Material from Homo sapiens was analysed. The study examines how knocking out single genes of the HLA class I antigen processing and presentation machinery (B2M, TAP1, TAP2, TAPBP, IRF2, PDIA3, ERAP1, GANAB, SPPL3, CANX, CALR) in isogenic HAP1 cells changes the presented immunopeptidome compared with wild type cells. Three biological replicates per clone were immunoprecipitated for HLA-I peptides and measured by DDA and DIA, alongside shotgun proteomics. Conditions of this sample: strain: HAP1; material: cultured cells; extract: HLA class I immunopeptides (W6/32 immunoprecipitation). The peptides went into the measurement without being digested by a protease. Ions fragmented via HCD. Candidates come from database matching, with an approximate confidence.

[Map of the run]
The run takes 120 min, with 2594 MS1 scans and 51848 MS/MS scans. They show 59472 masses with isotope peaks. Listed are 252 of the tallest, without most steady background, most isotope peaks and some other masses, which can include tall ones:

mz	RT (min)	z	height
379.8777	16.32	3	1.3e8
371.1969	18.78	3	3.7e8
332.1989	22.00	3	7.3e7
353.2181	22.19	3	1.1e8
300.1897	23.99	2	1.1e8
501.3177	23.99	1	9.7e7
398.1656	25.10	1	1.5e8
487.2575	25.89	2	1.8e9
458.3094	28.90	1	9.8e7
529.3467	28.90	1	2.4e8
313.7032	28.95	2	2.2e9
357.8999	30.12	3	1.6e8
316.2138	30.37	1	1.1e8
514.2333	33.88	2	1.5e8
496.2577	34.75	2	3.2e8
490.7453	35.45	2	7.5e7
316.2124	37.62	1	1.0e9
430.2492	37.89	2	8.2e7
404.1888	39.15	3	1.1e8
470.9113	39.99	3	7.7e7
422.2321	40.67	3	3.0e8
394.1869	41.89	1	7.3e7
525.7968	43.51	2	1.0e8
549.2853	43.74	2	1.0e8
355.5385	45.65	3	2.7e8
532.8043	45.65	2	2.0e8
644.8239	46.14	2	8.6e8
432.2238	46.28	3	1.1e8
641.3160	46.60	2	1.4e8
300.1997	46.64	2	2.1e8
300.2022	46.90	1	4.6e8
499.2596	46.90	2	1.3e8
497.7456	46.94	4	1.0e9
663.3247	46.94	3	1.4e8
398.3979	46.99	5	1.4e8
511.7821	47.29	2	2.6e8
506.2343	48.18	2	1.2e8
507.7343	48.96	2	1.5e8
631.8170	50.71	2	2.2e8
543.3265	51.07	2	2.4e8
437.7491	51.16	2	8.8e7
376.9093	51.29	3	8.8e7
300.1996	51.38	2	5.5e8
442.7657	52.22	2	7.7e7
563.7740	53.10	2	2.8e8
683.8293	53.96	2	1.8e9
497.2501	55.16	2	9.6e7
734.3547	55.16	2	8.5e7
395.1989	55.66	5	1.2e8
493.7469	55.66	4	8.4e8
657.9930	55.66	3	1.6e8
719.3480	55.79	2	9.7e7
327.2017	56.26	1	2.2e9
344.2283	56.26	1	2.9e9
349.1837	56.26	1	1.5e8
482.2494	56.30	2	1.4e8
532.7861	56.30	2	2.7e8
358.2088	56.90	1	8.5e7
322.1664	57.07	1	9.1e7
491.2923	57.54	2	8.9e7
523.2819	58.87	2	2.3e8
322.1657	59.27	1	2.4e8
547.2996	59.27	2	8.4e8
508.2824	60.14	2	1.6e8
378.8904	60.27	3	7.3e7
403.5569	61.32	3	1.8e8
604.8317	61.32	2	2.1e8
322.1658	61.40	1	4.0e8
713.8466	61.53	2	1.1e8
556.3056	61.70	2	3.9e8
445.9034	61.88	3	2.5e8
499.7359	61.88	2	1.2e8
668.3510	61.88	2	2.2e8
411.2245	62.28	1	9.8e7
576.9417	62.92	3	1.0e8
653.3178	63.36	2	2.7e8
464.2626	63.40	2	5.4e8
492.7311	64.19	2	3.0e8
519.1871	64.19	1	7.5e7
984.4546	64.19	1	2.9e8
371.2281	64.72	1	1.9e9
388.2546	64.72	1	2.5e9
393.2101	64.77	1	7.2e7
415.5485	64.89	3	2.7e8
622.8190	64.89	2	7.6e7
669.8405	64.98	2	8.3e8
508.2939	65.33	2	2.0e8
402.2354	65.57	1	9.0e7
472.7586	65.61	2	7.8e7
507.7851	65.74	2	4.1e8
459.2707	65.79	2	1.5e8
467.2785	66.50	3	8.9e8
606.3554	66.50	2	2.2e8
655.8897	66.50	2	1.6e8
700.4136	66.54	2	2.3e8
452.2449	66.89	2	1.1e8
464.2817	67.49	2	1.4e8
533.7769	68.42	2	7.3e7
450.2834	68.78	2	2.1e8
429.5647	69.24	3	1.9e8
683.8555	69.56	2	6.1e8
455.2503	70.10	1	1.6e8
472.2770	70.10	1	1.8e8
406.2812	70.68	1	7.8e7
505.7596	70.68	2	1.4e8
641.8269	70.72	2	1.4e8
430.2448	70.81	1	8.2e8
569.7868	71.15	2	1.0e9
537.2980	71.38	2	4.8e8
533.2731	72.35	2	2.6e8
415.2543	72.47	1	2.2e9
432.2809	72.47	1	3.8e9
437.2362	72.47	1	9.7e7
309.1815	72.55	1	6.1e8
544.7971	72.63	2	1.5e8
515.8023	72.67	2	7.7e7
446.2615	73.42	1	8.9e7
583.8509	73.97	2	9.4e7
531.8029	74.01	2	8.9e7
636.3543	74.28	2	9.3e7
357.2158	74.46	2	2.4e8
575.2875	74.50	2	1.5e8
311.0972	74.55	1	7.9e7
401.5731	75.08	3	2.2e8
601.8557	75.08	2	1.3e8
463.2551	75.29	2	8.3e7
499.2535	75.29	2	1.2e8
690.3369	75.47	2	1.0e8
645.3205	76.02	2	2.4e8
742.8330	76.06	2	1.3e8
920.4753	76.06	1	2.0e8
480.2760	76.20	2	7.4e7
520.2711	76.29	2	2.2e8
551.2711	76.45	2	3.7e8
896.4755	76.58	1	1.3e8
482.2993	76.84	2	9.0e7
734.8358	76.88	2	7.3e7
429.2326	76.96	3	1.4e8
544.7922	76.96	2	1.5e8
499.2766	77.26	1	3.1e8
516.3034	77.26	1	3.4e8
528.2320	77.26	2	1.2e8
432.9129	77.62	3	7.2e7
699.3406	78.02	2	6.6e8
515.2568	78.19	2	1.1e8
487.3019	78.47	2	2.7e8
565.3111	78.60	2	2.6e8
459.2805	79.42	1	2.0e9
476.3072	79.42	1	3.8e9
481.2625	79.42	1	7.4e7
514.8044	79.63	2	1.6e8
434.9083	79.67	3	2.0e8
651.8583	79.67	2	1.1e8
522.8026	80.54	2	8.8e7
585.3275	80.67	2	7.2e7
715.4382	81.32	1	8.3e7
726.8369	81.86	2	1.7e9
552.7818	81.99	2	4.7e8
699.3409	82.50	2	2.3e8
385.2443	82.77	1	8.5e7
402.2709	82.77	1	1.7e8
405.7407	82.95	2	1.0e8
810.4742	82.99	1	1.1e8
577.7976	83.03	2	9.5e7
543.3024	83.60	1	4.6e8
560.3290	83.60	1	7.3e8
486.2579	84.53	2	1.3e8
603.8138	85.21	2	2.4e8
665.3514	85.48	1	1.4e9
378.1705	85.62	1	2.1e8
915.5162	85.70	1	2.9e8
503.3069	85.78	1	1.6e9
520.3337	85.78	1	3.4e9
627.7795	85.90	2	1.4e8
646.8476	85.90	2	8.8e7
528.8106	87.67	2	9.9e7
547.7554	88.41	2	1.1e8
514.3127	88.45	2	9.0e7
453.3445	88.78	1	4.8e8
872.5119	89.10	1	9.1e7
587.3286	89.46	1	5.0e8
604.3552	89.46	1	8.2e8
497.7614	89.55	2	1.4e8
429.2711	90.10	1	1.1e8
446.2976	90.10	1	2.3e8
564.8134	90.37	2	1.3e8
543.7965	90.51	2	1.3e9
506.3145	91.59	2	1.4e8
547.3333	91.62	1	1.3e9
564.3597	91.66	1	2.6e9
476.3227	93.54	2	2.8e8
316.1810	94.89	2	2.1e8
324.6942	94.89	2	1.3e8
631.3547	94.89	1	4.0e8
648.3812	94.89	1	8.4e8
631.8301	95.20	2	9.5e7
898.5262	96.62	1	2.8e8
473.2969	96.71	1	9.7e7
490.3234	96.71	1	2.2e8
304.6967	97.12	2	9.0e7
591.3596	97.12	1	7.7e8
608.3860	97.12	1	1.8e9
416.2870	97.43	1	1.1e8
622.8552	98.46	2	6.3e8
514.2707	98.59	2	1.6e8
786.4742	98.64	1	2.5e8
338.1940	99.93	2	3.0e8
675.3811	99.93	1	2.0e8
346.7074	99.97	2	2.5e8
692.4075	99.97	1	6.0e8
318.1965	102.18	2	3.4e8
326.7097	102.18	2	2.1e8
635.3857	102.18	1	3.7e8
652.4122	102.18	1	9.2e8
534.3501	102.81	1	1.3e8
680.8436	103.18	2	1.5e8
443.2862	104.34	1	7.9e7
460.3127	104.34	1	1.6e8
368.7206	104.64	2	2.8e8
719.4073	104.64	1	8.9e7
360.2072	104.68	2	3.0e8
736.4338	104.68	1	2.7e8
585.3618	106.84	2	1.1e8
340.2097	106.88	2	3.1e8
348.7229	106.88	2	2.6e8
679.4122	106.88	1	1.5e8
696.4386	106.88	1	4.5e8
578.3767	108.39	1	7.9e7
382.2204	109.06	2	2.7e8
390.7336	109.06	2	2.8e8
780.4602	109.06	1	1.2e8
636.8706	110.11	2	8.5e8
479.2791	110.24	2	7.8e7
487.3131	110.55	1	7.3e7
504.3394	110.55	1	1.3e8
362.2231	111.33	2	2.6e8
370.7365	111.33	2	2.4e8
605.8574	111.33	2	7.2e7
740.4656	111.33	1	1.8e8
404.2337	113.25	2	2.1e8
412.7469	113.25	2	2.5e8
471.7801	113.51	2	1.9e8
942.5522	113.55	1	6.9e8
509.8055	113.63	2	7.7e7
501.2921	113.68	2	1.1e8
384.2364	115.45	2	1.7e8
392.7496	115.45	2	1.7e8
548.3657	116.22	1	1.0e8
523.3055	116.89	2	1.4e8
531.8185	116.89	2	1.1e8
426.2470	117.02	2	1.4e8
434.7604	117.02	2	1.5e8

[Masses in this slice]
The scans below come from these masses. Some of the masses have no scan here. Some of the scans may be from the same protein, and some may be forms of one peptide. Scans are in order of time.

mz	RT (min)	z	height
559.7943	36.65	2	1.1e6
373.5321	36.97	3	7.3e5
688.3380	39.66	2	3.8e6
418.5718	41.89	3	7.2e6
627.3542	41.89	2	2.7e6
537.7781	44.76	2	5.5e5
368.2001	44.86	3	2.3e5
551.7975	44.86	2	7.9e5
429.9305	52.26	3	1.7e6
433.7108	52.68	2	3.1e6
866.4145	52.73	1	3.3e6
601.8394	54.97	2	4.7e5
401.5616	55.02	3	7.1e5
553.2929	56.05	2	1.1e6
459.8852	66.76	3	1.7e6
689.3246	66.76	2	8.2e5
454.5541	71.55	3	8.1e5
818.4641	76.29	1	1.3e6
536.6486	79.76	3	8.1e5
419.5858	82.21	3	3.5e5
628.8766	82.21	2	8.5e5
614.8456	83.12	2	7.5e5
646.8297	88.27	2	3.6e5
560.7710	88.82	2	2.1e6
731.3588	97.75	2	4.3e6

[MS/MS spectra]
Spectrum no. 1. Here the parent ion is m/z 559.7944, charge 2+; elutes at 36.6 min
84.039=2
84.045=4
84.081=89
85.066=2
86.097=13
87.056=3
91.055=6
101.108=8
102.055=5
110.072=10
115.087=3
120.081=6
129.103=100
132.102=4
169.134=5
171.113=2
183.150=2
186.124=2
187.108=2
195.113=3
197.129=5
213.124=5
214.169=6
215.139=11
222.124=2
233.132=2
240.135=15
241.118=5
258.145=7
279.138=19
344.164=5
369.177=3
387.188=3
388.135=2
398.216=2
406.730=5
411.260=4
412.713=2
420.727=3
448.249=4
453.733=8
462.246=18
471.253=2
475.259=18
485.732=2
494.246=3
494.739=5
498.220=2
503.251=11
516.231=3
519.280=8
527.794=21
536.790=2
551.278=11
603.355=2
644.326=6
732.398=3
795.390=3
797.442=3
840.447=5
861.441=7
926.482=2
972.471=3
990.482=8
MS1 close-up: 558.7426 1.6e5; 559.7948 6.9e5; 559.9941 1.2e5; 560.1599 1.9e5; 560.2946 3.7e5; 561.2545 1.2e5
Proposed peptides:
- KEEEKPVM[Oxidation]L - firm
Explained peaks:
| m/z | ion |
|---|---|
| 84.081 | imm(K-NH3) |
| 527.794 | prec-CH4SO 2+ |
| 279.138 | y2 |
| 475.259 | y4 |
| 240.135 | b2-H2O |
| 86.097 | imm(L/I) |
| 551.278 | prec-NH3 2+ |
| 215.139 | y2-CH4SO |
| 990.482 | y8 |
| 101.108 | a1 |
| 861.441 | y7 |
| 258.145 | b2 |
| 644.326 | b5 |
| 840.447 | b7 |
| 241.118 | b2-NH3 |
| 344.164 | int PVM[Oxidation] |
| 102.055 | imm(E) |
| 84.045 | imm(E-H2O) |
| 411.260 | y4-CH4SO |
| 132.102 | y1 |
| 387.188 | b3 |
| 420.727 | b7 2+ |
| 797.442 | y7-CH4SO |
| 516.231 | b4 |
| 369.177 | b3-H2O |
| 972.471 | y8-H2O |
| 732.398 | y6 |
| 494.246 | b8 2+ |
| 926.482 | y8-CH4SO |
| 485.732 | b8-NH3 2+ |
| 603.355 | y5 |
| 388.135 | int EEE |
| 498.220 | b4-H2O |

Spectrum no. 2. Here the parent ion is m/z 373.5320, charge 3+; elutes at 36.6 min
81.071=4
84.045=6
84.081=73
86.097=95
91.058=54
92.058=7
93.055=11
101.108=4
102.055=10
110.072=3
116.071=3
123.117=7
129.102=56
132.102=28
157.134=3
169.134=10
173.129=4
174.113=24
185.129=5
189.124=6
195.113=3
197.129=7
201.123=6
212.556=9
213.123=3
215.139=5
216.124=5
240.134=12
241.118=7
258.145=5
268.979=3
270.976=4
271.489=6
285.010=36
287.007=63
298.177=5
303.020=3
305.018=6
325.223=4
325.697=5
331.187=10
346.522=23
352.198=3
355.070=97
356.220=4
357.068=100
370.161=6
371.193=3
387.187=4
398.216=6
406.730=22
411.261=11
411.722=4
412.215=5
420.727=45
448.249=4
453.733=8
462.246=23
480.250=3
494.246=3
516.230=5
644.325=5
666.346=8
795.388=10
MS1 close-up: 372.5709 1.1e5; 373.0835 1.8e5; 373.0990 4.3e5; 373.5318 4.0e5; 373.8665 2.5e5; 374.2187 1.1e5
Same neutral mass as scan 1, at another charge and at about the same time. The peaks in common include that scan's b2, b3, b4, b5, b7 2+, b8 2+ and y1.
Proposed peptides:
- KEEEKPVM[Oxidation]L - firm
Explained peaks:
| m/z | ion |
|---|---|
| 86.097 | imm(L/I) |
| 84.081 | imm(K-NH3) |
| 420.727 | b7 2+ |
| 132.102 | y1 |
| 240.134 | b2-H2O |
| 411.261 | y4-CH4SO |
| 102.055 | imm(E) |
| 241.118 | b2-NH3 |
| 84.045 | imm(E-H2O) |
| 370.161 | b3-NH3 |
| 412.215 | b7-NH3 2+ |
| 258.145 | b2 |
| 215.139 | y2-CH4SO |
| 516.230 | b4 |
| 644.325 | b5 |
| 411.722 | b7-H2O 2+ |
| 101.108 | a1 |
| 387.187 | b3 |
| 325.223 | int KPV |
| 371.193 | b6 2+ |
| 494.246 | b8 2+ |
| 352.198 | prec-CH4SO 3+ |

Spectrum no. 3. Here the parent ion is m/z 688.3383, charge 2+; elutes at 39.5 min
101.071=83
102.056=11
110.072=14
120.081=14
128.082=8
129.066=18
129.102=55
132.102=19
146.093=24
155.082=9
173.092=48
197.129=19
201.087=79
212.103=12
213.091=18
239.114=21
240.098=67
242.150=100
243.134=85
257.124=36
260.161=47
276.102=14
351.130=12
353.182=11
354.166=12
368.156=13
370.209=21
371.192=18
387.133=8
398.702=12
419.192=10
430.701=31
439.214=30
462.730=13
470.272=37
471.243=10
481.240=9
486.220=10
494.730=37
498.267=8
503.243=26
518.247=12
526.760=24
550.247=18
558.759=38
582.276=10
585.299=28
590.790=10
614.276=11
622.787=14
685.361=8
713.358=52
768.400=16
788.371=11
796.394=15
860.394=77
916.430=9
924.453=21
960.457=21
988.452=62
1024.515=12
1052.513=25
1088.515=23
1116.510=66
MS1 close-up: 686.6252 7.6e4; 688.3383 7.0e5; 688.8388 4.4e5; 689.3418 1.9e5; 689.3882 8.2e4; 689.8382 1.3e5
Proposed peptides:
- AEIRDQM[Oxidation]QQQL - firm
Explained peaks:
| m/z | ion |
|---|---|
| 242.150 | y2-H2O |
| 243.134 | y2-NH3 |
| 101.071 | imm(Q) |
| 201.087 | b2 |
| 860.394 | b7 |
| 1116.510 | b9 |
| 988.452 | b8 |
| 713.358 | b6 |
| 173.092 | a2 |
| 260.161 | y2 |
| 558.759 | b9 2+ |
| 470.272 | b4 |
| 494.730 | b8 2+ |
| 257.124 | int QQ |
| 430.701 | b7 2+ |
| 585.299 | b5 |
| 1052.513 | b9-CH4SO |
| 1088.515 | a9 |
| 960.457 | a8 |
| 370.209 | y3-H2O |
| 924.453 | b8-CH4SO |
| 132.102 | y1 |
| 371.192 | y3-NH3 |
| 550.247 | b9-NH3 2+ |
| 796.394 | b7-CH4SO |
| 276.102 | int QM[Oxidation] |
| 622.787 | b10 2+ |
| 102.056 | imm(E) |
| 614.276 | b10-NH3 2+ |
| 486.220 | b8-NH3 2+ |
| 498.267 | y4-H2O |
| 685.361 | a6 |

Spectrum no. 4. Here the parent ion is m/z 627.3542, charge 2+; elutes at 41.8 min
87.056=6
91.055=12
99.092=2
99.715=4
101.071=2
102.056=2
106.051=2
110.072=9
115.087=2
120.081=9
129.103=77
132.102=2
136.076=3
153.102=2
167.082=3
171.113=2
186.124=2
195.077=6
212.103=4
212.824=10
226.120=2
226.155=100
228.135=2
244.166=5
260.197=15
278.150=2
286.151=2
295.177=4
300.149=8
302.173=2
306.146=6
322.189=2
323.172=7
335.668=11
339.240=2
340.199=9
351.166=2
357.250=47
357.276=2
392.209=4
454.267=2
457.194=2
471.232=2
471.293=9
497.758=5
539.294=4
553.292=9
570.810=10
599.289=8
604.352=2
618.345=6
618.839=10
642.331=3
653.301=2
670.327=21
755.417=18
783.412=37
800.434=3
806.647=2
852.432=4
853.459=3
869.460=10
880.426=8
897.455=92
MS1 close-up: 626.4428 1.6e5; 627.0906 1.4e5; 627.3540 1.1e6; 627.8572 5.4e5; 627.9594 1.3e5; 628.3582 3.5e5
Proposed peptides:
- REANQAINPKL - firm
Explained peaks:
| m/z | ion |
|---|---|
| 226.155 | int PK |
| 897.455 | b8 |
| 357.250 | y3 |
| 783.412 | b7 |
| 670.327 | b6 |
| 755.417 | a7 |
| 260.197 | y2 |
| 335.668 | b6 2+ |
| 869.460 | a8 |
| 618.839 | prec-NH3 2+ |
| 553.292 | b10-NH3 2+ |
| 340.199 | int NPK |
| 471.293 | y4 |
| 880.426 | b8-NH3 |
| 599.289 | b5 |
| 300.149 | b5 2+ |
| 618.345 | prec-H2O 2+ |
| 87.056 | imm(N) |
| 497.758 | b9 2+ |
| 392.209 | b7 2+ |
| 212.103 | int NP |
| 642.331 | a6 |
| 471.232 | b4 |
| 454.267 | y4-NH3 |
| 228.135 | int IN |
| 132.102 | y1 |
| 286.151 | b2 |
| 101.071 | imm(Q) |
| 102.056 | imm(E) |
| 339.240 | y3-H2O |
| 653.301 | b6-NH3 |

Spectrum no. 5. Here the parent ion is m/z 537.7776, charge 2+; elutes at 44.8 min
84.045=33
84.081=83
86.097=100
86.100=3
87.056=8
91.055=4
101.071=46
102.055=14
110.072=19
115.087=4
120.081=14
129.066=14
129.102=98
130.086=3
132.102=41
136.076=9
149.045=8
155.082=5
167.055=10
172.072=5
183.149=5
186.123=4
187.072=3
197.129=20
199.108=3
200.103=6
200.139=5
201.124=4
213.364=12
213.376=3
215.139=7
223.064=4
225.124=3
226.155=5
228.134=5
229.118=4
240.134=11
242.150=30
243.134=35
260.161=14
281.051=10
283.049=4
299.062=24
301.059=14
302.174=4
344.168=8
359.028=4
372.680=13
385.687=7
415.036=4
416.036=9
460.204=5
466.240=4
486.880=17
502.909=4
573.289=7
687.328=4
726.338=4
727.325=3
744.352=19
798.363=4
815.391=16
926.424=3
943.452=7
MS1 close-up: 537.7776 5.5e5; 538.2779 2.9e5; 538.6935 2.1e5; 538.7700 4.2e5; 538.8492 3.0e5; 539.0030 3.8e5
Proposed peptides:
- KESDLNGAQI - firm
Explained peaks:
| m/z | ion |
|---|---|
| 86.097 | imm(L/I) |
| 84.081 | imm(K-NH3) |
| 101.071 | imm(Q) |
| 132.102 | y1 |
| 243.134 | y2-NH3 |
| 84.045 | imm(E-H2O) |
| 242.150 | y2-H2O |
| 744.352 | b7 |
| 815.391 | b8 |
| 260.161 | y2 |
| 102.055 | imm(E) |
| 372.680 | b7 2+ |
| 240.134 | b2-H2O |
| 87.056 | imm(N) |
| 344.168 | b6 2+ |
| 943.452 | b9 |
| 573.289 | b5 |
| 460.204 | b4 |
| 687.328 | b6 |
| 726.338 | b7-H2O |
| 798.363 | b8-NH3 |
| 926.424 | b9-NH3 |
| 727.325 | b7-NH3 |

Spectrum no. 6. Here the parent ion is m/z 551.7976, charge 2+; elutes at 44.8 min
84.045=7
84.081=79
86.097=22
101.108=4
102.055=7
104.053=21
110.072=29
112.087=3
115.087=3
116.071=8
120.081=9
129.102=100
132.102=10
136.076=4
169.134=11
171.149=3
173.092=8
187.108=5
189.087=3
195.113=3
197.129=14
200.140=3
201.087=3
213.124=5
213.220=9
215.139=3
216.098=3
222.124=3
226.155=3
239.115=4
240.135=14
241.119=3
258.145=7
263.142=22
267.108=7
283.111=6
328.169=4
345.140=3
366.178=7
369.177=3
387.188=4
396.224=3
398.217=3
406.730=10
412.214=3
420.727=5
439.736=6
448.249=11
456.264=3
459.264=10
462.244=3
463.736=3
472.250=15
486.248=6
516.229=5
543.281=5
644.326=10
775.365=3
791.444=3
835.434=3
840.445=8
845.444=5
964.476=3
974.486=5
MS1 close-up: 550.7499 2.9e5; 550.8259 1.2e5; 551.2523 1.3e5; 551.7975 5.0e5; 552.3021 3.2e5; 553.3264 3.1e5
Against scan 2, the neutral mass is about 15.99 Da lighter. Shared peaks include scan 2's b2, b3, b4, b5, b7 2+ and y1. Shifted by that mass, divided by the ion's charge: that scan's b8 2+ to 486.248.
Proposed peptides:
- KEEEKPVML - firm
Explained peaks:
| m/z | ion |
|---|---|
| 84.081 | imm(K-NH3) |
| 86.097 | imm(L/I) |
| 263.142 | y2 |
| 104.053 | imm(M) |
| 240.135 | b2-H2O |
| 459.264 | y4 |
| 644.326 | b5 |
| 132.102 | y1 |
| 840.445 | b7 |
| 102.055 | imm(E) |
| 258.145 | b2 |
| 84.045 | imm(E-H2O) |
| 486.248 | b8 2+ |
| 543.281 | prec-NH3 2+ |
| 974.486 | y8 |
| 516.229 | b4 |
| 420.727 | b7 2+ |
| 845.444 | y7 |
| 101.108 | a1 |
| 328.169 | int PVM |
| 387.188 | b3 |
| 241.119 | b2-NH3 |
| 369.177 | b3-H2O |
| 412.214 | b7-NH3 2+ |
| 456.264 | int KPVM |

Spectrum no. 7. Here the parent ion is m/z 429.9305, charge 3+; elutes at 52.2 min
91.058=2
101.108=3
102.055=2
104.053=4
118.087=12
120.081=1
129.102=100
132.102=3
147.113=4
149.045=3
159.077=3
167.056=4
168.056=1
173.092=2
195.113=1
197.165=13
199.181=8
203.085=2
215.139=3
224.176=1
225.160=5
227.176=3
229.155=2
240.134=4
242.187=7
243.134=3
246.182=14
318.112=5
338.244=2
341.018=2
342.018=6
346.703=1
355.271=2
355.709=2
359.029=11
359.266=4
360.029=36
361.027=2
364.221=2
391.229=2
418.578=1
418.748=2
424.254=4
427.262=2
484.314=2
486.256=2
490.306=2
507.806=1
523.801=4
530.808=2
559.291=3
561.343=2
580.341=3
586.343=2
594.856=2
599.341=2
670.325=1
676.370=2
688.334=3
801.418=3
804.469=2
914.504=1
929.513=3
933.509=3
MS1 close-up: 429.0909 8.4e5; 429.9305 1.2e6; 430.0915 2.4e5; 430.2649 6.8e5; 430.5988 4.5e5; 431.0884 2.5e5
Proposed peptides:
- KIIEKDAMIKV - firm
Explained peaks:
| m/z | ion |
|---|---|
| 246.182 | y2 |
| 118.087 | y1 |
| 242.187 | b2 |
| 225.160 | b2-NH3 |
| 318.112 | int DAM |
| 424.254 | prec-NH3 3+ |
| 523.801 | y9 2+ |
| 104.053 | imm(M) |
| 359.266 | y3 |
| 101.108 | a1 |
| 580.341 | y10 2+ |
| 929.513 | b8 |
| 933.509 | y8 |
| 102.055 | imm(E) |
| 561.343 | y5 |
| 229.155 | y2-NH3 |
| 676.370 | y6 |
| 490.306 | y4 |
| 484.314 | b4 |
| 804.469 | y7 |
| 486.256 | int IEKD |
| 364.221 | b6 2+ |
| 355.271 | b3 |
| 355.709 | b6-NH3 2+ |
| 391.229 | b7-NH3 2+ |
| 338.244 | b3-NH3 |
| 224.176 | b2-H2O |

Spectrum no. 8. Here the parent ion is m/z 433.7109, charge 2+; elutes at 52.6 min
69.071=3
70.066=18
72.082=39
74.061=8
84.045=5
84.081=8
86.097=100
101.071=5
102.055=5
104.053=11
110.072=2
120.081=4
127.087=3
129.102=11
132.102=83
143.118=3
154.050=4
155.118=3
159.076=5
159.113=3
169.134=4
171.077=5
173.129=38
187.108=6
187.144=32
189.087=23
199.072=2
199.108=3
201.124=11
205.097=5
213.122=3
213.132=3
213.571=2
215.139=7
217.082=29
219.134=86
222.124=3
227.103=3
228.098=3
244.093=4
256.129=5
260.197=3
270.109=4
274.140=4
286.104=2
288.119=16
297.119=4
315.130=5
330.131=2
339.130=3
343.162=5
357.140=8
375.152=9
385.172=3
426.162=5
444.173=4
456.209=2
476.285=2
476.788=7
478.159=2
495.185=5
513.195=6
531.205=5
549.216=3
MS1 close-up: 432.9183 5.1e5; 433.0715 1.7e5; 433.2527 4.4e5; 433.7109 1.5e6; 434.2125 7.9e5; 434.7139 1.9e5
Proposed peptides:
- SEASSSVSI - firm
Explained peaks:
| m/z | ion |
|---|---|
| 86.097 | imm(L/I) |
| 219.134 | y2 |
| 132.102 | y1 |
| 72.082 | imm(V) |
| 217.082 | b2 |
| 189.087 | a2 |
| 288.119 | b3 |
| 201.124 | y2-H2O |
| 375.152 | b4 |
| 357.140 | b4-H2O |
| 187.108 | int SV |
| 531.205 | b6-H2O |
| 256.129 | int SSV-H2O |
| 84.045 | imm(E-H2O) |
| 159.076 | int AS |
| 102.055 | imm(E) |
| 270.109 | b3-H2O |
| 444.173 | b5-H2O |
| 274.140 | int SSV |
| 159.113 | int SV-CO |
| 549.216 | b6 |
| 199.072 | b2-H2O |

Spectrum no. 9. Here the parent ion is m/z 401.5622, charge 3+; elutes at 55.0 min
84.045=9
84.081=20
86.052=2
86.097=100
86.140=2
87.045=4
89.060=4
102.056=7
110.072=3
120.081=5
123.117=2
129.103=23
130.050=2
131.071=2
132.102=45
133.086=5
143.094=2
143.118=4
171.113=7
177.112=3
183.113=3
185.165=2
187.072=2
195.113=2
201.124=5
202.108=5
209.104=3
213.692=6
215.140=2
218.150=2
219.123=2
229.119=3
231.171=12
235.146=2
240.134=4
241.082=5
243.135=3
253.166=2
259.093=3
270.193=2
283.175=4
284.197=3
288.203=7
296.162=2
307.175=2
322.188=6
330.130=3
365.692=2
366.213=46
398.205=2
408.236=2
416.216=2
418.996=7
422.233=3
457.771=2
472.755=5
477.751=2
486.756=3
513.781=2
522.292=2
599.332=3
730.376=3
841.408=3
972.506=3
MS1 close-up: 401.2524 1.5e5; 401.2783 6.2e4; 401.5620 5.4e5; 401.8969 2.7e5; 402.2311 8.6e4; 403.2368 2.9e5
Proposed peptides:
- KEGTKADLEVL - firm
Explained peaks:
| m/z | ion |
|---|---|
| 86.097 | imm(L/I) |
| 132.102 | y1 |
| 84.081 | imm(K-NH3) |
| 231.171 | y2 |
| 84.045 | imm(E-H2O) |
| 102.056 | imm(E) |
| 201.124 | int DL-CO |
| 240.134 | b2-H2O |
| 972.506 | b9 |
| 486.756 | b9 2+ |
| 730.376 | b7 |
| 422.233 | b8 2+ |
| 229.119 | int DL |
| 243.135 | int LE |
| 215.140 | int LE-CO |
| 477.751 | b9-H2O 2+ |
| 416.216 | b4 |
| 187.072 | int EG |
| 365.692 | b7 2+ |
| 398.205 | b4-H2O |

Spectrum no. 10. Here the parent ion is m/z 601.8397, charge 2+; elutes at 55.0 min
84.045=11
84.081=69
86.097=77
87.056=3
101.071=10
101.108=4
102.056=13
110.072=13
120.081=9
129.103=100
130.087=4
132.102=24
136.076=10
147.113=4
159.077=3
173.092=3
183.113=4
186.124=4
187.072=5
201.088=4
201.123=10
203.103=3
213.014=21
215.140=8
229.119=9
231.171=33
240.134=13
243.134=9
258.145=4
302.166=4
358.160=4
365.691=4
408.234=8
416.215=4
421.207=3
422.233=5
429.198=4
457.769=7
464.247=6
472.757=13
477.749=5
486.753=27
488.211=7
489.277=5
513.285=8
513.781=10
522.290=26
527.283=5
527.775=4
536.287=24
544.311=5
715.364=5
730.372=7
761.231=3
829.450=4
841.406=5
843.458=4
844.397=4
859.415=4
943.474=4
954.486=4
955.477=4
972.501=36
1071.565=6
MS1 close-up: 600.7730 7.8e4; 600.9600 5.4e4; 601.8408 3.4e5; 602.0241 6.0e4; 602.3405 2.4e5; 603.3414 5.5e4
Same neutral mass as scan 9, at another charge and at about the same time. Recurring here: that scan's b4, b7, b7 2+, b8 2+, b9, b9 2+, y1 and y2.
Proposed peptides:
- KEGTKADLEVL - firm
Explained peaks:
| m/z | ion |
|---|---|
| 86.097 | imm(L/I) |
| 84.081 | imm(K-NH3) |
| 972.501 | b9 |
| 231.171 | y2 |
| 486.753 | b9 2+ |
| 536.287 | b10 2+ |
| 132.102 | y1 |
| 102.056 | imm(E) |
| 240.134 | b2-H2O |
| 84.045 | imm(E-H2O) |
| 730.372 | b7 |
| 1071.565 | b10 |
| 422.233 | b8 2+ |
| 544.311 | b5 |
| 527.283 | b5-NH3 |
| 477.749 | b9-H2O 2+ |
| 954.486 | b9-H2O |
| 358.160 | int DLE |
| 955.477 | b9-NH3 |
| 429.198 | int ADLE |
| 365.691 | b7 2+ |
| 416.215 | b4 |
| 527.775 | b10-NH3 2+ |
| 258.145 | b2 |
| 843.458 | b8 |
| 101.108 | a1 |

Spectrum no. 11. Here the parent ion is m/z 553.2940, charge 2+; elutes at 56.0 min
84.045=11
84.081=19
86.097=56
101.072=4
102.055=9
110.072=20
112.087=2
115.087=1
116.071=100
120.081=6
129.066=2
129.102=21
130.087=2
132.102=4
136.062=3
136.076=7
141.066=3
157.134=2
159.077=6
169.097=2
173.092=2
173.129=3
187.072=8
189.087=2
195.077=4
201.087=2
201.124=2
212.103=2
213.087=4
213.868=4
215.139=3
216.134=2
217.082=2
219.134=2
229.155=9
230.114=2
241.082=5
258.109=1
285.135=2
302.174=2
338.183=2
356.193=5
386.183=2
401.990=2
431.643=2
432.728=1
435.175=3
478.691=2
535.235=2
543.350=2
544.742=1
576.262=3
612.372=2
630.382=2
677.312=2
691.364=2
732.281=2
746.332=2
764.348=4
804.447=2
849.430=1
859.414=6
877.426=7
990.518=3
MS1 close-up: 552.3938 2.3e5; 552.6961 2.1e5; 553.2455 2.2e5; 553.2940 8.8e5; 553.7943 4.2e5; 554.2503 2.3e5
Proposed peptides:
- GESSSKTSILP - fair
- SAIEEFSIIP - speculative
The evidence is split between these peptides.
Explained peaks under the best match:
| m/z | ion |
|---|---|
| 116.071 | y1 |
| 86.097 | imm(L/I) |
| 84.081 | imm(K-NH3) |
| 84.045 | imm(E-H2O) |
| 229.155 | y2 |
| 102.055 | imm(E) |
| 187.072 | b2 |
| 877.426 | b9 |
| 859.414 | b9-H2O |
| 159.077 | a2 |
| 764.348 | b8 |
| 576.262 | b6 |
| 173.129 | int SI-CO |
| 990.518 | b10 |
| 189.087 | int TS |
| 302.174 | int TSI |
| 201.124 | int SI |
| 217.082 | int ES |
| 746.332 | b8-H2O |
| 216.134 | int SK |
| 677.312 | b7 |
| 849.430 | a9 |

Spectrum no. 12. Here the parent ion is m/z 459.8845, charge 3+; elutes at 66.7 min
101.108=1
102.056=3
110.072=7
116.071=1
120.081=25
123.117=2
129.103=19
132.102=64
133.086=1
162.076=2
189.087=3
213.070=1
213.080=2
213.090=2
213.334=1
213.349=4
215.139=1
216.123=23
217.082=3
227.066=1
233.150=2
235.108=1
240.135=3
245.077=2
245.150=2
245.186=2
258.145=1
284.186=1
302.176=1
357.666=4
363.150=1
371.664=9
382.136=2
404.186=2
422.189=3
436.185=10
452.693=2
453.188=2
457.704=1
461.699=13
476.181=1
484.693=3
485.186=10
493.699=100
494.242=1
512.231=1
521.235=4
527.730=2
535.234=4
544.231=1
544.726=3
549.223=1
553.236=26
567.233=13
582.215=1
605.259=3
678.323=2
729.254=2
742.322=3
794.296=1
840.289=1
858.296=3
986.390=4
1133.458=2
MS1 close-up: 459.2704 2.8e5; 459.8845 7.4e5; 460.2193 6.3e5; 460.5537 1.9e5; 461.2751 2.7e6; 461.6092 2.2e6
Proposed peptides:
- KEM[Oxidation]AEHEDFLL - firm
Explained peaks:
| m/z | ion |
|---|---|
| 493.699 | b8 2+ |
| 132.102 | y1 |
| 120.081 | imm(F) |
| 567.233 | b9 2+ |
| 485.186 | b8-NH3 2+ |
| 436.185 | b7 2+ |
| 371.664 | b6 2+ |
| 110.072 | imm(H) |
| 986.390 | b8 |
| 484.693 | b8-H2O 2+ |
| 102.056 | imm(E) |
| 240.135 | b2-H2O |
| 605.259 | b5 |
| 742.322 | b6 |
| 217.082 | int ED-CO |
| 245.186 | y2 |
| 382.136 | int HED |
| 245.077 | int ED |
| 678.323 | b6-CH4SO |
| 1133.458 | b9 |
| 101.108 | a1 |
| 227.066 | int ED-H2O |
| 258.145 | b2 |
| 363.150 | b6-NH3 2+ |

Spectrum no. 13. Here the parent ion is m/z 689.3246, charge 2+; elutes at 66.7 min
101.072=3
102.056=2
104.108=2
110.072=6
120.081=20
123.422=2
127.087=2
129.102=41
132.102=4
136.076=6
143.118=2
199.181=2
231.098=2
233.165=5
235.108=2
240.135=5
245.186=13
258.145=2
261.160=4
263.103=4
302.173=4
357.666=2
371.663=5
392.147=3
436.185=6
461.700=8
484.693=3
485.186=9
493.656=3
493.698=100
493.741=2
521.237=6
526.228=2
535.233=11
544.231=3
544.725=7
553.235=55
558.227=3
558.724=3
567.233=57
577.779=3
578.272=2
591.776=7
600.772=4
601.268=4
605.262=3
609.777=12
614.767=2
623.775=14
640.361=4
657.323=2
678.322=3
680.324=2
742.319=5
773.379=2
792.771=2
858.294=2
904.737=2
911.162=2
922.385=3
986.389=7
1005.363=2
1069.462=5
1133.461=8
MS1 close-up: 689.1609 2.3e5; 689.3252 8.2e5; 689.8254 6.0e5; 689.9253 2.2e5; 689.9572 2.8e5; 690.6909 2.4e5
Same neutral mass as scan 12, in a different charge state and at about the same time. Shared peaks include that scan's b6 2+, b7 2+, b8, b8 2+, b9, b9 2+, y1 and y2.
Proposed peptides:
- KEM[Oxidation]AEHEDFLL - firm
Explained peaks:
| m/z | ion |
|---|---|
| 493.698 | b8 2+ |
| 567.233 | b9 2+ |
| 120.081 | imm(F) |
| 623.775 | b10 2+ |
| 245.186 | y2 |
| 485.186 | b8-NH3 2+ |
| 1133.461 | b9 |
| 986.389 | b8 |
| 110.072 | imm(H) |
| 436.185 | b7 2+ |
| 233.165 | int FL-CO |
| 371.663 | b6 2+ |
| 742.319 | b6 |
| 1069.462 | b9-CH4SO |
| 240.135 | b2-H2O |
| 261.160 | int FL |
| 132.102 | y1 |
| 263.103 | int DF |
| 922.385 | b8-CH4SO |
| 484.693 | b8-H2O 2+ |
| 558.724 | b9-NH3 2+ |
| 678.322 | b6-CH4SO |
| 392.147 | int EDF |
| 605.262 | b5 |
| 558.227 | b9-H2O 2+ |
| 680.324 | prec-H2O 2+ |
| 102.056 | imm(E) |
| 258.145 | b2 |
| 235.108 | int DF-CO |
| 657.323 | prec-CH4SO 2+ |
| 773.379 | y6 |
| 614.767 | b10-H2O 2+ |

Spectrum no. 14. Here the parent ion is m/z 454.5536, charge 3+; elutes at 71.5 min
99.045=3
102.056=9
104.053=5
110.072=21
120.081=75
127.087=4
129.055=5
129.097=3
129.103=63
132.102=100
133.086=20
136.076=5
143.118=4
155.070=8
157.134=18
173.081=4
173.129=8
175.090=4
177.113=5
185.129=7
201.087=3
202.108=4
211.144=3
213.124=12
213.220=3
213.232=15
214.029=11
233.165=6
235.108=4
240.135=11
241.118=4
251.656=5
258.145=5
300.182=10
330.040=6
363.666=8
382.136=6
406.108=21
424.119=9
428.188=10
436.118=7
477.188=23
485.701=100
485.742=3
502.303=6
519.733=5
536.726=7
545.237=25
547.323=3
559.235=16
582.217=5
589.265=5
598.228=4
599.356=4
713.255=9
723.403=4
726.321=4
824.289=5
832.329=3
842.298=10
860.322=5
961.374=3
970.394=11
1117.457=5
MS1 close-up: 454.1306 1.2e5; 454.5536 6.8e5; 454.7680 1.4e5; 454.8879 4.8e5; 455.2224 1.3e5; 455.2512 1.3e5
Relative to scan 12, the neutral mass is about 15.99 Da lighter. Shared peaks include scan 12's b2 and y1. Moved by the same mass, divided by the ion's charge: scan 12's b5 to 589.265, b6 to 726.321, b6 2+ to 363.666, b7 2+ to 428.188, b8 to 970.394.
Proposed peptides:
- KEMAEHEDFLL - firm
Explained peaks:
| m/z | ion |
|---|---|
| 132.102 | y1 |
| 485.701 | b8 2+ |
| 120.081 | imm(F) |
| 477.188 | b8-NH3 2+ |
| 110.072 | imm(H) |
| 559.235 | b9 2+ |
| 970.394 | b8 |
| 240.135 | b2-H2O |
| 428.188 | b7 2+ |
| 102.056 | imm(E) |
| 363.666 | b6 2+ |
| 382.136 | int HED |
| 589.265 | b5 |
| 104.053 | imm(M) |
| 258.145 | b2 |
| 1117.457 | b9 |
| 241.118 | b2-NH3 |
| 726.321 | b6 |
| 201.087 | int AE |

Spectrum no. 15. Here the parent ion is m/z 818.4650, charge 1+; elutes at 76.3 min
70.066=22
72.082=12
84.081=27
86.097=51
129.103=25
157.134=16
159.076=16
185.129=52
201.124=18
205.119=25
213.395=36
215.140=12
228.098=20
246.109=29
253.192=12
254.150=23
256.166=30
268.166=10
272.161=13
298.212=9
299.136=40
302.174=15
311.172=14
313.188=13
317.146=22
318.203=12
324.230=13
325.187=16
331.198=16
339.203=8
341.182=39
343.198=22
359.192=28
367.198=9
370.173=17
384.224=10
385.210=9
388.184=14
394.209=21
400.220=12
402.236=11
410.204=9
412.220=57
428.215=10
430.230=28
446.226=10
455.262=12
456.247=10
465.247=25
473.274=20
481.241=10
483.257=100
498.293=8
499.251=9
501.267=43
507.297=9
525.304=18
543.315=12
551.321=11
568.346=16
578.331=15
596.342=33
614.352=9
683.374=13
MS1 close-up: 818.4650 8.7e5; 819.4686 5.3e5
Proposed peptides:
- ALASGTLSV - good
Explained peaks:
| m/z | ion |
|---|---|
| 483.257 | b6-H2O |
| 185.129 | b2 |
| 86.097 | imm(L/I) |
| 501.267 | b6 |
| 596.342 | b7-H2O |
| 256.166 | b3 |
| 246.109 | int SGT |
| 359.192 | int SGTL |
| 205.119 | y2 |
| 254.150 | int LAS-H2O |
| 343.198 | b4 |
| 317.146 | int ASGT |
| 228.098 | int SGT-H2O |
| 473.274 | a6 |
| 157.134 | a2 |
| 325.187 | b4-H2O |
| 302.174 | int TLS |
| 272.161 | int LAS |
| 683.374 | b8-H2O |
| 72.082 | imm(V) |
| 318.203 | y3 |
| 400.220 | b5 |
| 614.352 | b7 |

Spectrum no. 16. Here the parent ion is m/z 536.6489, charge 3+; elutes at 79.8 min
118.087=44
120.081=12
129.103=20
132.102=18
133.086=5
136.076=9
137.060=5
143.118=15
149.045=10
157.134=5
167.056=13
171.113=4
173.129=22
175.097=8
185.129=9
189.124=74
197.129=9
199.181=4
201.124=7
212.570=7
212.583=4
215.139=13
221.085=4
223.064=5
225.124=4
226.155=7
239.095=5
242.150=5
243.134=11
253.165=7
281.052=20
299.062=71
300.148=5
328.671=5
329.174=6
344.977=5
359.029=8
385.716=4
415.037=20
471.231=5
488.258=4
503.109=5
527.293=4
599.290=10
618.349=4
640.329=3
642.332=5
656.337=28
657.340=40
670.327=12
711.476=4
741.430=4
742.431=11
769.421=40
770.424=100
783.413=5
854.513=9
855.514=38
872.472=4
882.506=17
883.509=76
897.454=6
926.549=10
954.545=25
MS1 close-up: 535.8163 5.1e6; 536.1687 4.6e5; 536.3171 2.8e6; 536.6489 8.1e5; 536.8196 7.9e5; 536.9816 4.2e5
Compared with scan 4, the neutral mass is about 354.23 Da heavier. The peaks in common include scan 4's b4, b5, b5 2+, b6, b7, b8 and y1. Shifted by that mass: that scan's y3 to 711.476 (y6 here).
Proposed peptides:
- REANQAINPKLLQL - good
Explained peaks:
| m/z | ion |
|---|---|
| 132.102 | y1 |
| 670.327 | b6 |
| 243.134 | y2-NH3 |
| 599.290 | b5 |
| 897.454 | b8 |
| 242.150 | y2-H2O |
| 642.332 | a6 |
| 783.413 | b7 |
| 471.231 | b4 |
| 300.148 | b5 2+ |
| 711.476 | y6 |
| 618.349 | b11 2+ |

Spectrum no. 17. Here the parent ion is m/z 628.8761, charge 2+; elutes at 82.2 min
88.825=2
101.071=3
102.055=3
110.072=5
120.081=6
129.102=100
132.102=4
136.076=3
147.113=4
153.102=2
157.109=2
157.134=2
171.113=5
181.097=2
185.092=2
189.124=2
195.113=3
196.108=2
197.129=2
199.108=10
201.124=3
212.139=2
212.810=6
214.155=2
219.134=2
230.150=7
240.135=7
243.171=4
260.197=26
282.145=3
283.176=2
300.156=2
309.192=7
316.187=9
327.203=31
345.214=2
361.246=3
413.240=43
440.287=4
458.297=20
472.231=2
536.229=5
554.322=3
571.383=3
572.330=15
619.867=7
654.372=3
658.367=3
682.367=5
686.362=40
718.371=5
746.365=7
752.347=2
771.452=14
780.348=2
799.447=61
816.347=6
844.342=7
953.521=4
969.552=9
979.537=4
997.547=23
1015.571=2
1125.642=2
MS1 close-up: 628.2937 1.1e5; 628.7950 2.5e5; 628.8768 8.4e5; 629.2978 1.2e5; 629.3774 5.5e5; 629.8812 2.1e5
Proposed peptides:
- RLWTEIPTKI - firm
Explained peaks:
| m/z | ion |
|---|---|
| 799.447 | b6 |
| 686.362 | b5 |
| 327.203 | int PTK |
| 260.197 | y2 |
| 997.547 | b8 |
| 458.297 | y4 |
| 771.452 | a6 |
| 969.552 | a8 |
| 309.192 | int PTK-H2O |
| 619.867 | prec-H2O 2+ |
| 243.171 | y2-NH3 |
| 979.537 | b8-H2O |
| 132.102 | y1 |
| 440.287 | y4-H2O |
| 658.367 | a5 |
| 102.055 | imm(E) |
| 554.322 | b9-H2O 2+ |
| 361.246 | y3 |
| 571.383 | y5 |
| 1125.642 | b9 |

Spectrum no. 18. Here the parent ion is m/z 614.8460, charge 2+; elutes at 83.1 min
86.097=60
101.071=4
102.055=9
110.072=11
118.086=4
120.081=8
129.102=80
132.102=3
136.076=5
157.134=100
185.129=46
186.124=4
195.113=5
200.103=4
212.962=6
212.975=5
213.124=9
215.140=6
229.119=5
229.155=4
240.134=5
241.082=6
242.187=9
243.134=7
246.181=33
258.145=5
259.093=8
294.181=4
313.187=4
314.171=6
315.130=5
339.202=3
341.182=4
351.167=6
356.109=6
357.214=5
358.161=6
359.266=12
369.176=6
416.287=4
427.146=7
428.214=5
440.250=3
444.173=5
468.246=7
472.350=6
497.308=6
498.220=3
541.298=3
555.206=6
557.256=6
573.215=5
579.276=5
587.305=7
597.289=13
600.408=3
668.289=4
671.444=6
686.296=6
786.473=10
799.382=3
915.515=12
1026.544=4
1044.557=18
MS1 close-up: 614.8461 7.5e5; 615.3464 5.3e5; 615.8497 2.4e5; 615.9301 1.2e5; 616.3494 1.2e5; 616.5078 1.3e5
Proposed peptides:
- ALEEDAQILKV - firm
Explained peaks:
| m/z | ion |
|---|---|
| 157.134 | a2 |
| 86.097 | imm(L/I) |
| 185.129 | b2 |
| 246.181 | y2 |
| 1044.557 | y9 |
| 359.266 | y3 |
| 915.515 | y8 |
| 786.473 | y7 |
| 102.055 | imm(E) |
| 242.187 | int LK |
| 259.093 | int EE |
| 243.134 | int LE |
| 472.350 | y4 |
| 671.444 | y6 |
| 314.171 | b3 |
| 241.082 | int EE-H2O |
| 215.140 | int LE-CO |
| 315.130 | int DAQ |
| 444.173 | int EDAQ |
| 428.214 | int DAQI |
| 101.071 | imm(Q) |
| 200.103 | int AQ |
| 118.086 | y1 |
| 313.187 | int AQI |
| 229.155 | y2-NH3 |
| 1026.544 | y9-H2O |
| 600.408 | y5 |

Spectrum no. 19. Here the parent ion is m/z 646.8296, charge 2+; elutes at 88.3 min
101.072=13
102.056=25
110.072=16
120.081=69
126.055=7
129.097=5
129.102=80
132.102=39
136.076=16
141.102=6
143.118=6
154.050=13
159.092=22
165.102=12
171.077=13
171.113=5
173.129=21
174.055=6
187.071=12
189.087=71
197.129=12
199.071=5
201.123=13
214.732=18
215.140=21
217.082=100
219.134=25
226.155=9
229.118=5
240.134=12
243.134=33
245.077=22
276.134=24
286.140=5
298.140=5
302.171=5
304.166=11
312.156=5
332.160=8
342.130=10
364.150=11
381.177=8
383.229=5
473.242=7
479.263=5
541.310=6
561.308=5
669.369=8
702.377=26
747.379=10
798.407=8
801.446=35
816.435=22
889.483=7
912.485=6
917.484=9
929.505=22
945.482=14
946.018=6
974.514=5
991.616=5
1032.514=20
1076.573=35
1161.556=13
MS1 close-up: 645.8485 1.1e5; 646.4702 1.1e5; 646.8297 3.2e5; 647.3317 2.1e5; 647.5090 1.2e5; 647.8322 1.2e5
Proposed peptides:
- SEFQVRGLDEL - firm
Explained peaks:
| m/z | ion |
|---|---|
| 217.082 | b2 |
| 189.087 | a2 |
| 120.081 | imm(F) |
| 132.102 | y1 |
| 801.446 | y7 |
| 1076.573 | y9 |
| 243.134 | y2-H2O |
| 702.377 | y6 |
| 102.056 | imm(E) |
| 276.134 | int FQ |
| 929.505 | y8 |
| 245.077 | int DE |
| 1032.514 | b9 |
| 201.123 | int LD-CO |
| 101.072 | imm(Q) |
| 1161.556 | b10 |
| 364.150 | b3 |
| 747.379 | b6 |
| 917.484 | b8 |
| 912.485 | y8-NH3 |
| 143.118 | int GL-CO |
| 286.140 | int GLD |
| 171.113 | int GL |
| 229.118 | int LD |
| 199.071 | b2-H2O |

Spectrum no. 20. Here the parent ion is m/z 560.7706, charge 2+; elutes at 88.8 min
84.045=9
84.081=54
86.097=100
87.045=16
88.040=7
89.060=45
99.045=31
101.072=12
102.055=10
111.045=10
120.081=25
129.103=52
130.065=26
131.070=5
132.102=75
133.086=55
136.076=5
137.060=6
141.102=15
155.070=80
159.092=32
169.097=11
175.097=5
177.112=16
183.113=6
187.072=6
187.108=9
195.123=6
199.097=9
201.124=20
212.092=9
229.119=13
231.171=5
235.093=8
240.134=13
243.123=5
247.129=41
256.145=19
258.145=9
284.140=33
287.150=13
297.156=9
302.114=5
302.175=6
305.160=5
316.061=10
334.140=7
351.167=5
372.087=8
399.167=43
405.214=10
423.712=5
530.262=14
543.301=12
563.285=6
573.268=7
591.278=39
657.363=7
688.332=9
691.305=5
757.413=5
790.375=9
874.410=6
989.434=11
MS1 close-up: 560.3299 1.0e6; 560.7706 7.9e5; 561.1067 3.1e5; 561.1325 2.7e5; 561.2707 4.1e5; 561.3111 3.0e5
Proposed peptides:
- KEFGEPWDL - firm
Explained peaks:
| m/z | ion |
|---|---|
| 86.097 | imm(L/I) |
| 132.102 | y1 |
| 84.081 | imm(K-NH3) |
| 399.167 | int PWD |
| 247.129 | y2 |
| 591.278 | b5 |
| 159.092 | imm(W) |
| 120.081 | imm(F) |
| 530.262 | y4 |
| 229.119 | y2-H2O |
| 240.134 | b2-H2O |
| 989.434 | b8 |
| 102.055 | imm(E) |
| 405.214 | b3 |
| 258.145 | b2 |
| 84.045 | imm(E-H2O) |
| 688.332 | b6 |
| 88.040 | imm(D) |
| 573.268 | b5-H2O |
| 334.140 | int EFG |
| 874.410 | b7 |
| 563.285 | a5 |

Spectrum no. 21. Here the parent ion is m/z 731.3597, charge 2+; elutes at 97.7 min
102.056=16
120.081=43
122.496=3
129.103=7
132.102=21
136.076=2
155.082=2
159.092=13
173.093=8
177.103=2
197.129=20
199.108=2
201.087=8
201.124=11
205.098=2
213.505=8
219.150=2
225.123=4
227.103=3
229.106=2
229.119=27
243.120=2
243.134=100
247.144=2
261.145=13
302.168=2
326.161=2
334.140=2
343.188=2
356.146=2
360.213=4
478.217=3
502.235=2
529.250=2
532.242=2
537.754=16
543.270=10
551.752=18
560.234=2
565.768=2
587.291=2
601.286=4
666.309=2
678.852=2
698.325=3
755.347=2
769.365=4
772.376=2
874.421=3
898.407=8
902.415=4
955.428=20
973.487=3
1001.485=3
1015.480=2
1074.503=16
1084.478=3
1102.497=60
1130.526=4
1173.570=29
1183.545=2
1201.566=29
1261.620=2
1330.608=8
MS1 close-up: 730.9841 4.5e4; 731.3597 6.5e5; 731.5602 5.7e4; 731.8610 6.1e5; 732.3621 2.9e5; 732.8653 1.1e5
Proposed peptides:
- AEWRPEEGFVEL - firm
Explained peaks:
| m/z | ion |
|---|---|
| 243.134 | y2-H2O |
| 1102.497 | b9 |
| 120.081 | imm(F) |
| 1173.570 | a10 |
| 1201.566 | b10 |
| 229.119 | int VE |
| 132.102 | y1 |
| 955.428 | b8 |
| 551.752 | b9 2+ |
| 102.056 | imm(E) |
| 1074.503 | a9 |
| 159.092 | imm(W) |
| 261.145 | y2 |
| 201.124 | int VE-CO |
| 543.270 | b4 |
| 201.087 | b2 |
| 1330.608 | b11 |
| 898.407 | b7 |
| 173.093 | a2 |
| 360.213 | y3 |
| 769.365 | b6 |
| 601.286 | b10 2+ |
| 1084.478 | b9-H2O |
| 478.217 | b8 2+ |
| 227.103 | int PE |
| 219.150 | int FV-CO |
| 247.144 | int FV |
| 343.188 | int WR |
| 1261.620 | y10 |
| 205.098 | int GF |
| 177.103 | int GF-CO |
| 356.146 | int PEE |
| 199.108 | int PE-CO |
| 334.140 | int EGF |
| 560.234 | int PEEGF |
| 1183.545 | b10-H2O |

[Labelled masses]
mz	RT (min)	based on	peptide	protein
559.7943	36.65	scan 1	KEEEKPVM[Oxidation]L	ITPR1
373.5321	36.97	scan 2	KEEEKPVM[Oxidation]L	ITPR1
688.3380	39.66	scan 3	AEIRDQM[Oxidation]QQQL	LMNB1
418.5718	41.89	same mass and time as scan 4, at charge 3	REANQAINPKL	DDX5
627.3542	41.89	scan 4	REANQAINPKL	DDX5
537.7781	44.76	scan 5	KESDLNGAQI	LMNB1
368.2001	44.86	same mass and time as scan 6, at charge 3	KEEEKPVML	ITPR1
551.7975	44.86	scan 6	KEEEKPVML	ITPR1
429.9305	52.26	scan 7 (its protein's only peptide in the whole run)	KIIEKDAMIKV	AMOTL1 (rests on one peptide)
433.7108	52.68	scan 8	SEASSSVSI	LMNB1
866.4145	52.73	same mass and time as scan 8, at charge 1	SEASSSVSI	LMNB1
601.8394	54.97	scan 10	KEGTKADLEVL	ITPR2
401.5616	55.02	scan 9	KEGTKADLEVL	ITPR2
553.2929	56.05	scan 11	GESSSKTSILP (uncertain)	ARHGEF6, if the peptide is right
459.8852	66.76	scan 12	KEM[Oxidation]AEHEDFLL	RNF216
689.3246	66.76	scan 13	KEM[Oxidation]AEHEDFLL	RNF216
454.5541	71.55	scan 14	KEMAEHEDFLL	RNF216
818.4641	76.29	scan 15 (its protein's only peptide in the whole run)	ALASGTLSV	ADAMTSL1 (rests on one peptide)
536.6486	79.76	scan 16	REANQAINPKLLQL	DDX5
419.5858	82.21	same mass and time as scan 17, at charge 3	RLWTEIPTKI	ITPR2
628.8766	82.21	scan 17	RLWTEIPTKI	ITPR2
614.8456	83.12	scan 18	ALEEDAQILKV	ARHGEF6 (or a close relative)
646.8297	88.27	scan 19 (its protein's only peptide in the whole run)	SEFQVRGLDEL	PRR14L (rests on one peptide)
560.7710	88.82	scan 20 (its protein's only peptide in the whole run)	KEFGEPWDL	TARS2 (rests on one peptide)
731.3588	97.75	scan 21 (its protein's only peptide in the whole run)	AEWRPEEGFVEL	TSEN54 (rests on one peptide)

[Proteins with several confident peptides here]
- Scans 3, 5 and 8: 3 peptides of Lamin-B1 (LMNB1, P20700). These scans cover residues 124-133, 347-357 and 424-432 of its 586 residues.
- Scans 4 and 16: 2 peptides of Probable ATP-dependent RNA helicase DDX5 (DDX5, P17844). These scans cover residues 461-474 of its 614 residues.
- Scans 9, 10 and 17: 2 peptides of Inositol 1,4,5-trisphosphate-gated calcium channel ITPR2 (ITPR2, Q14571). These scans cover residues 717-727 and 802-811 of its 2701 residues.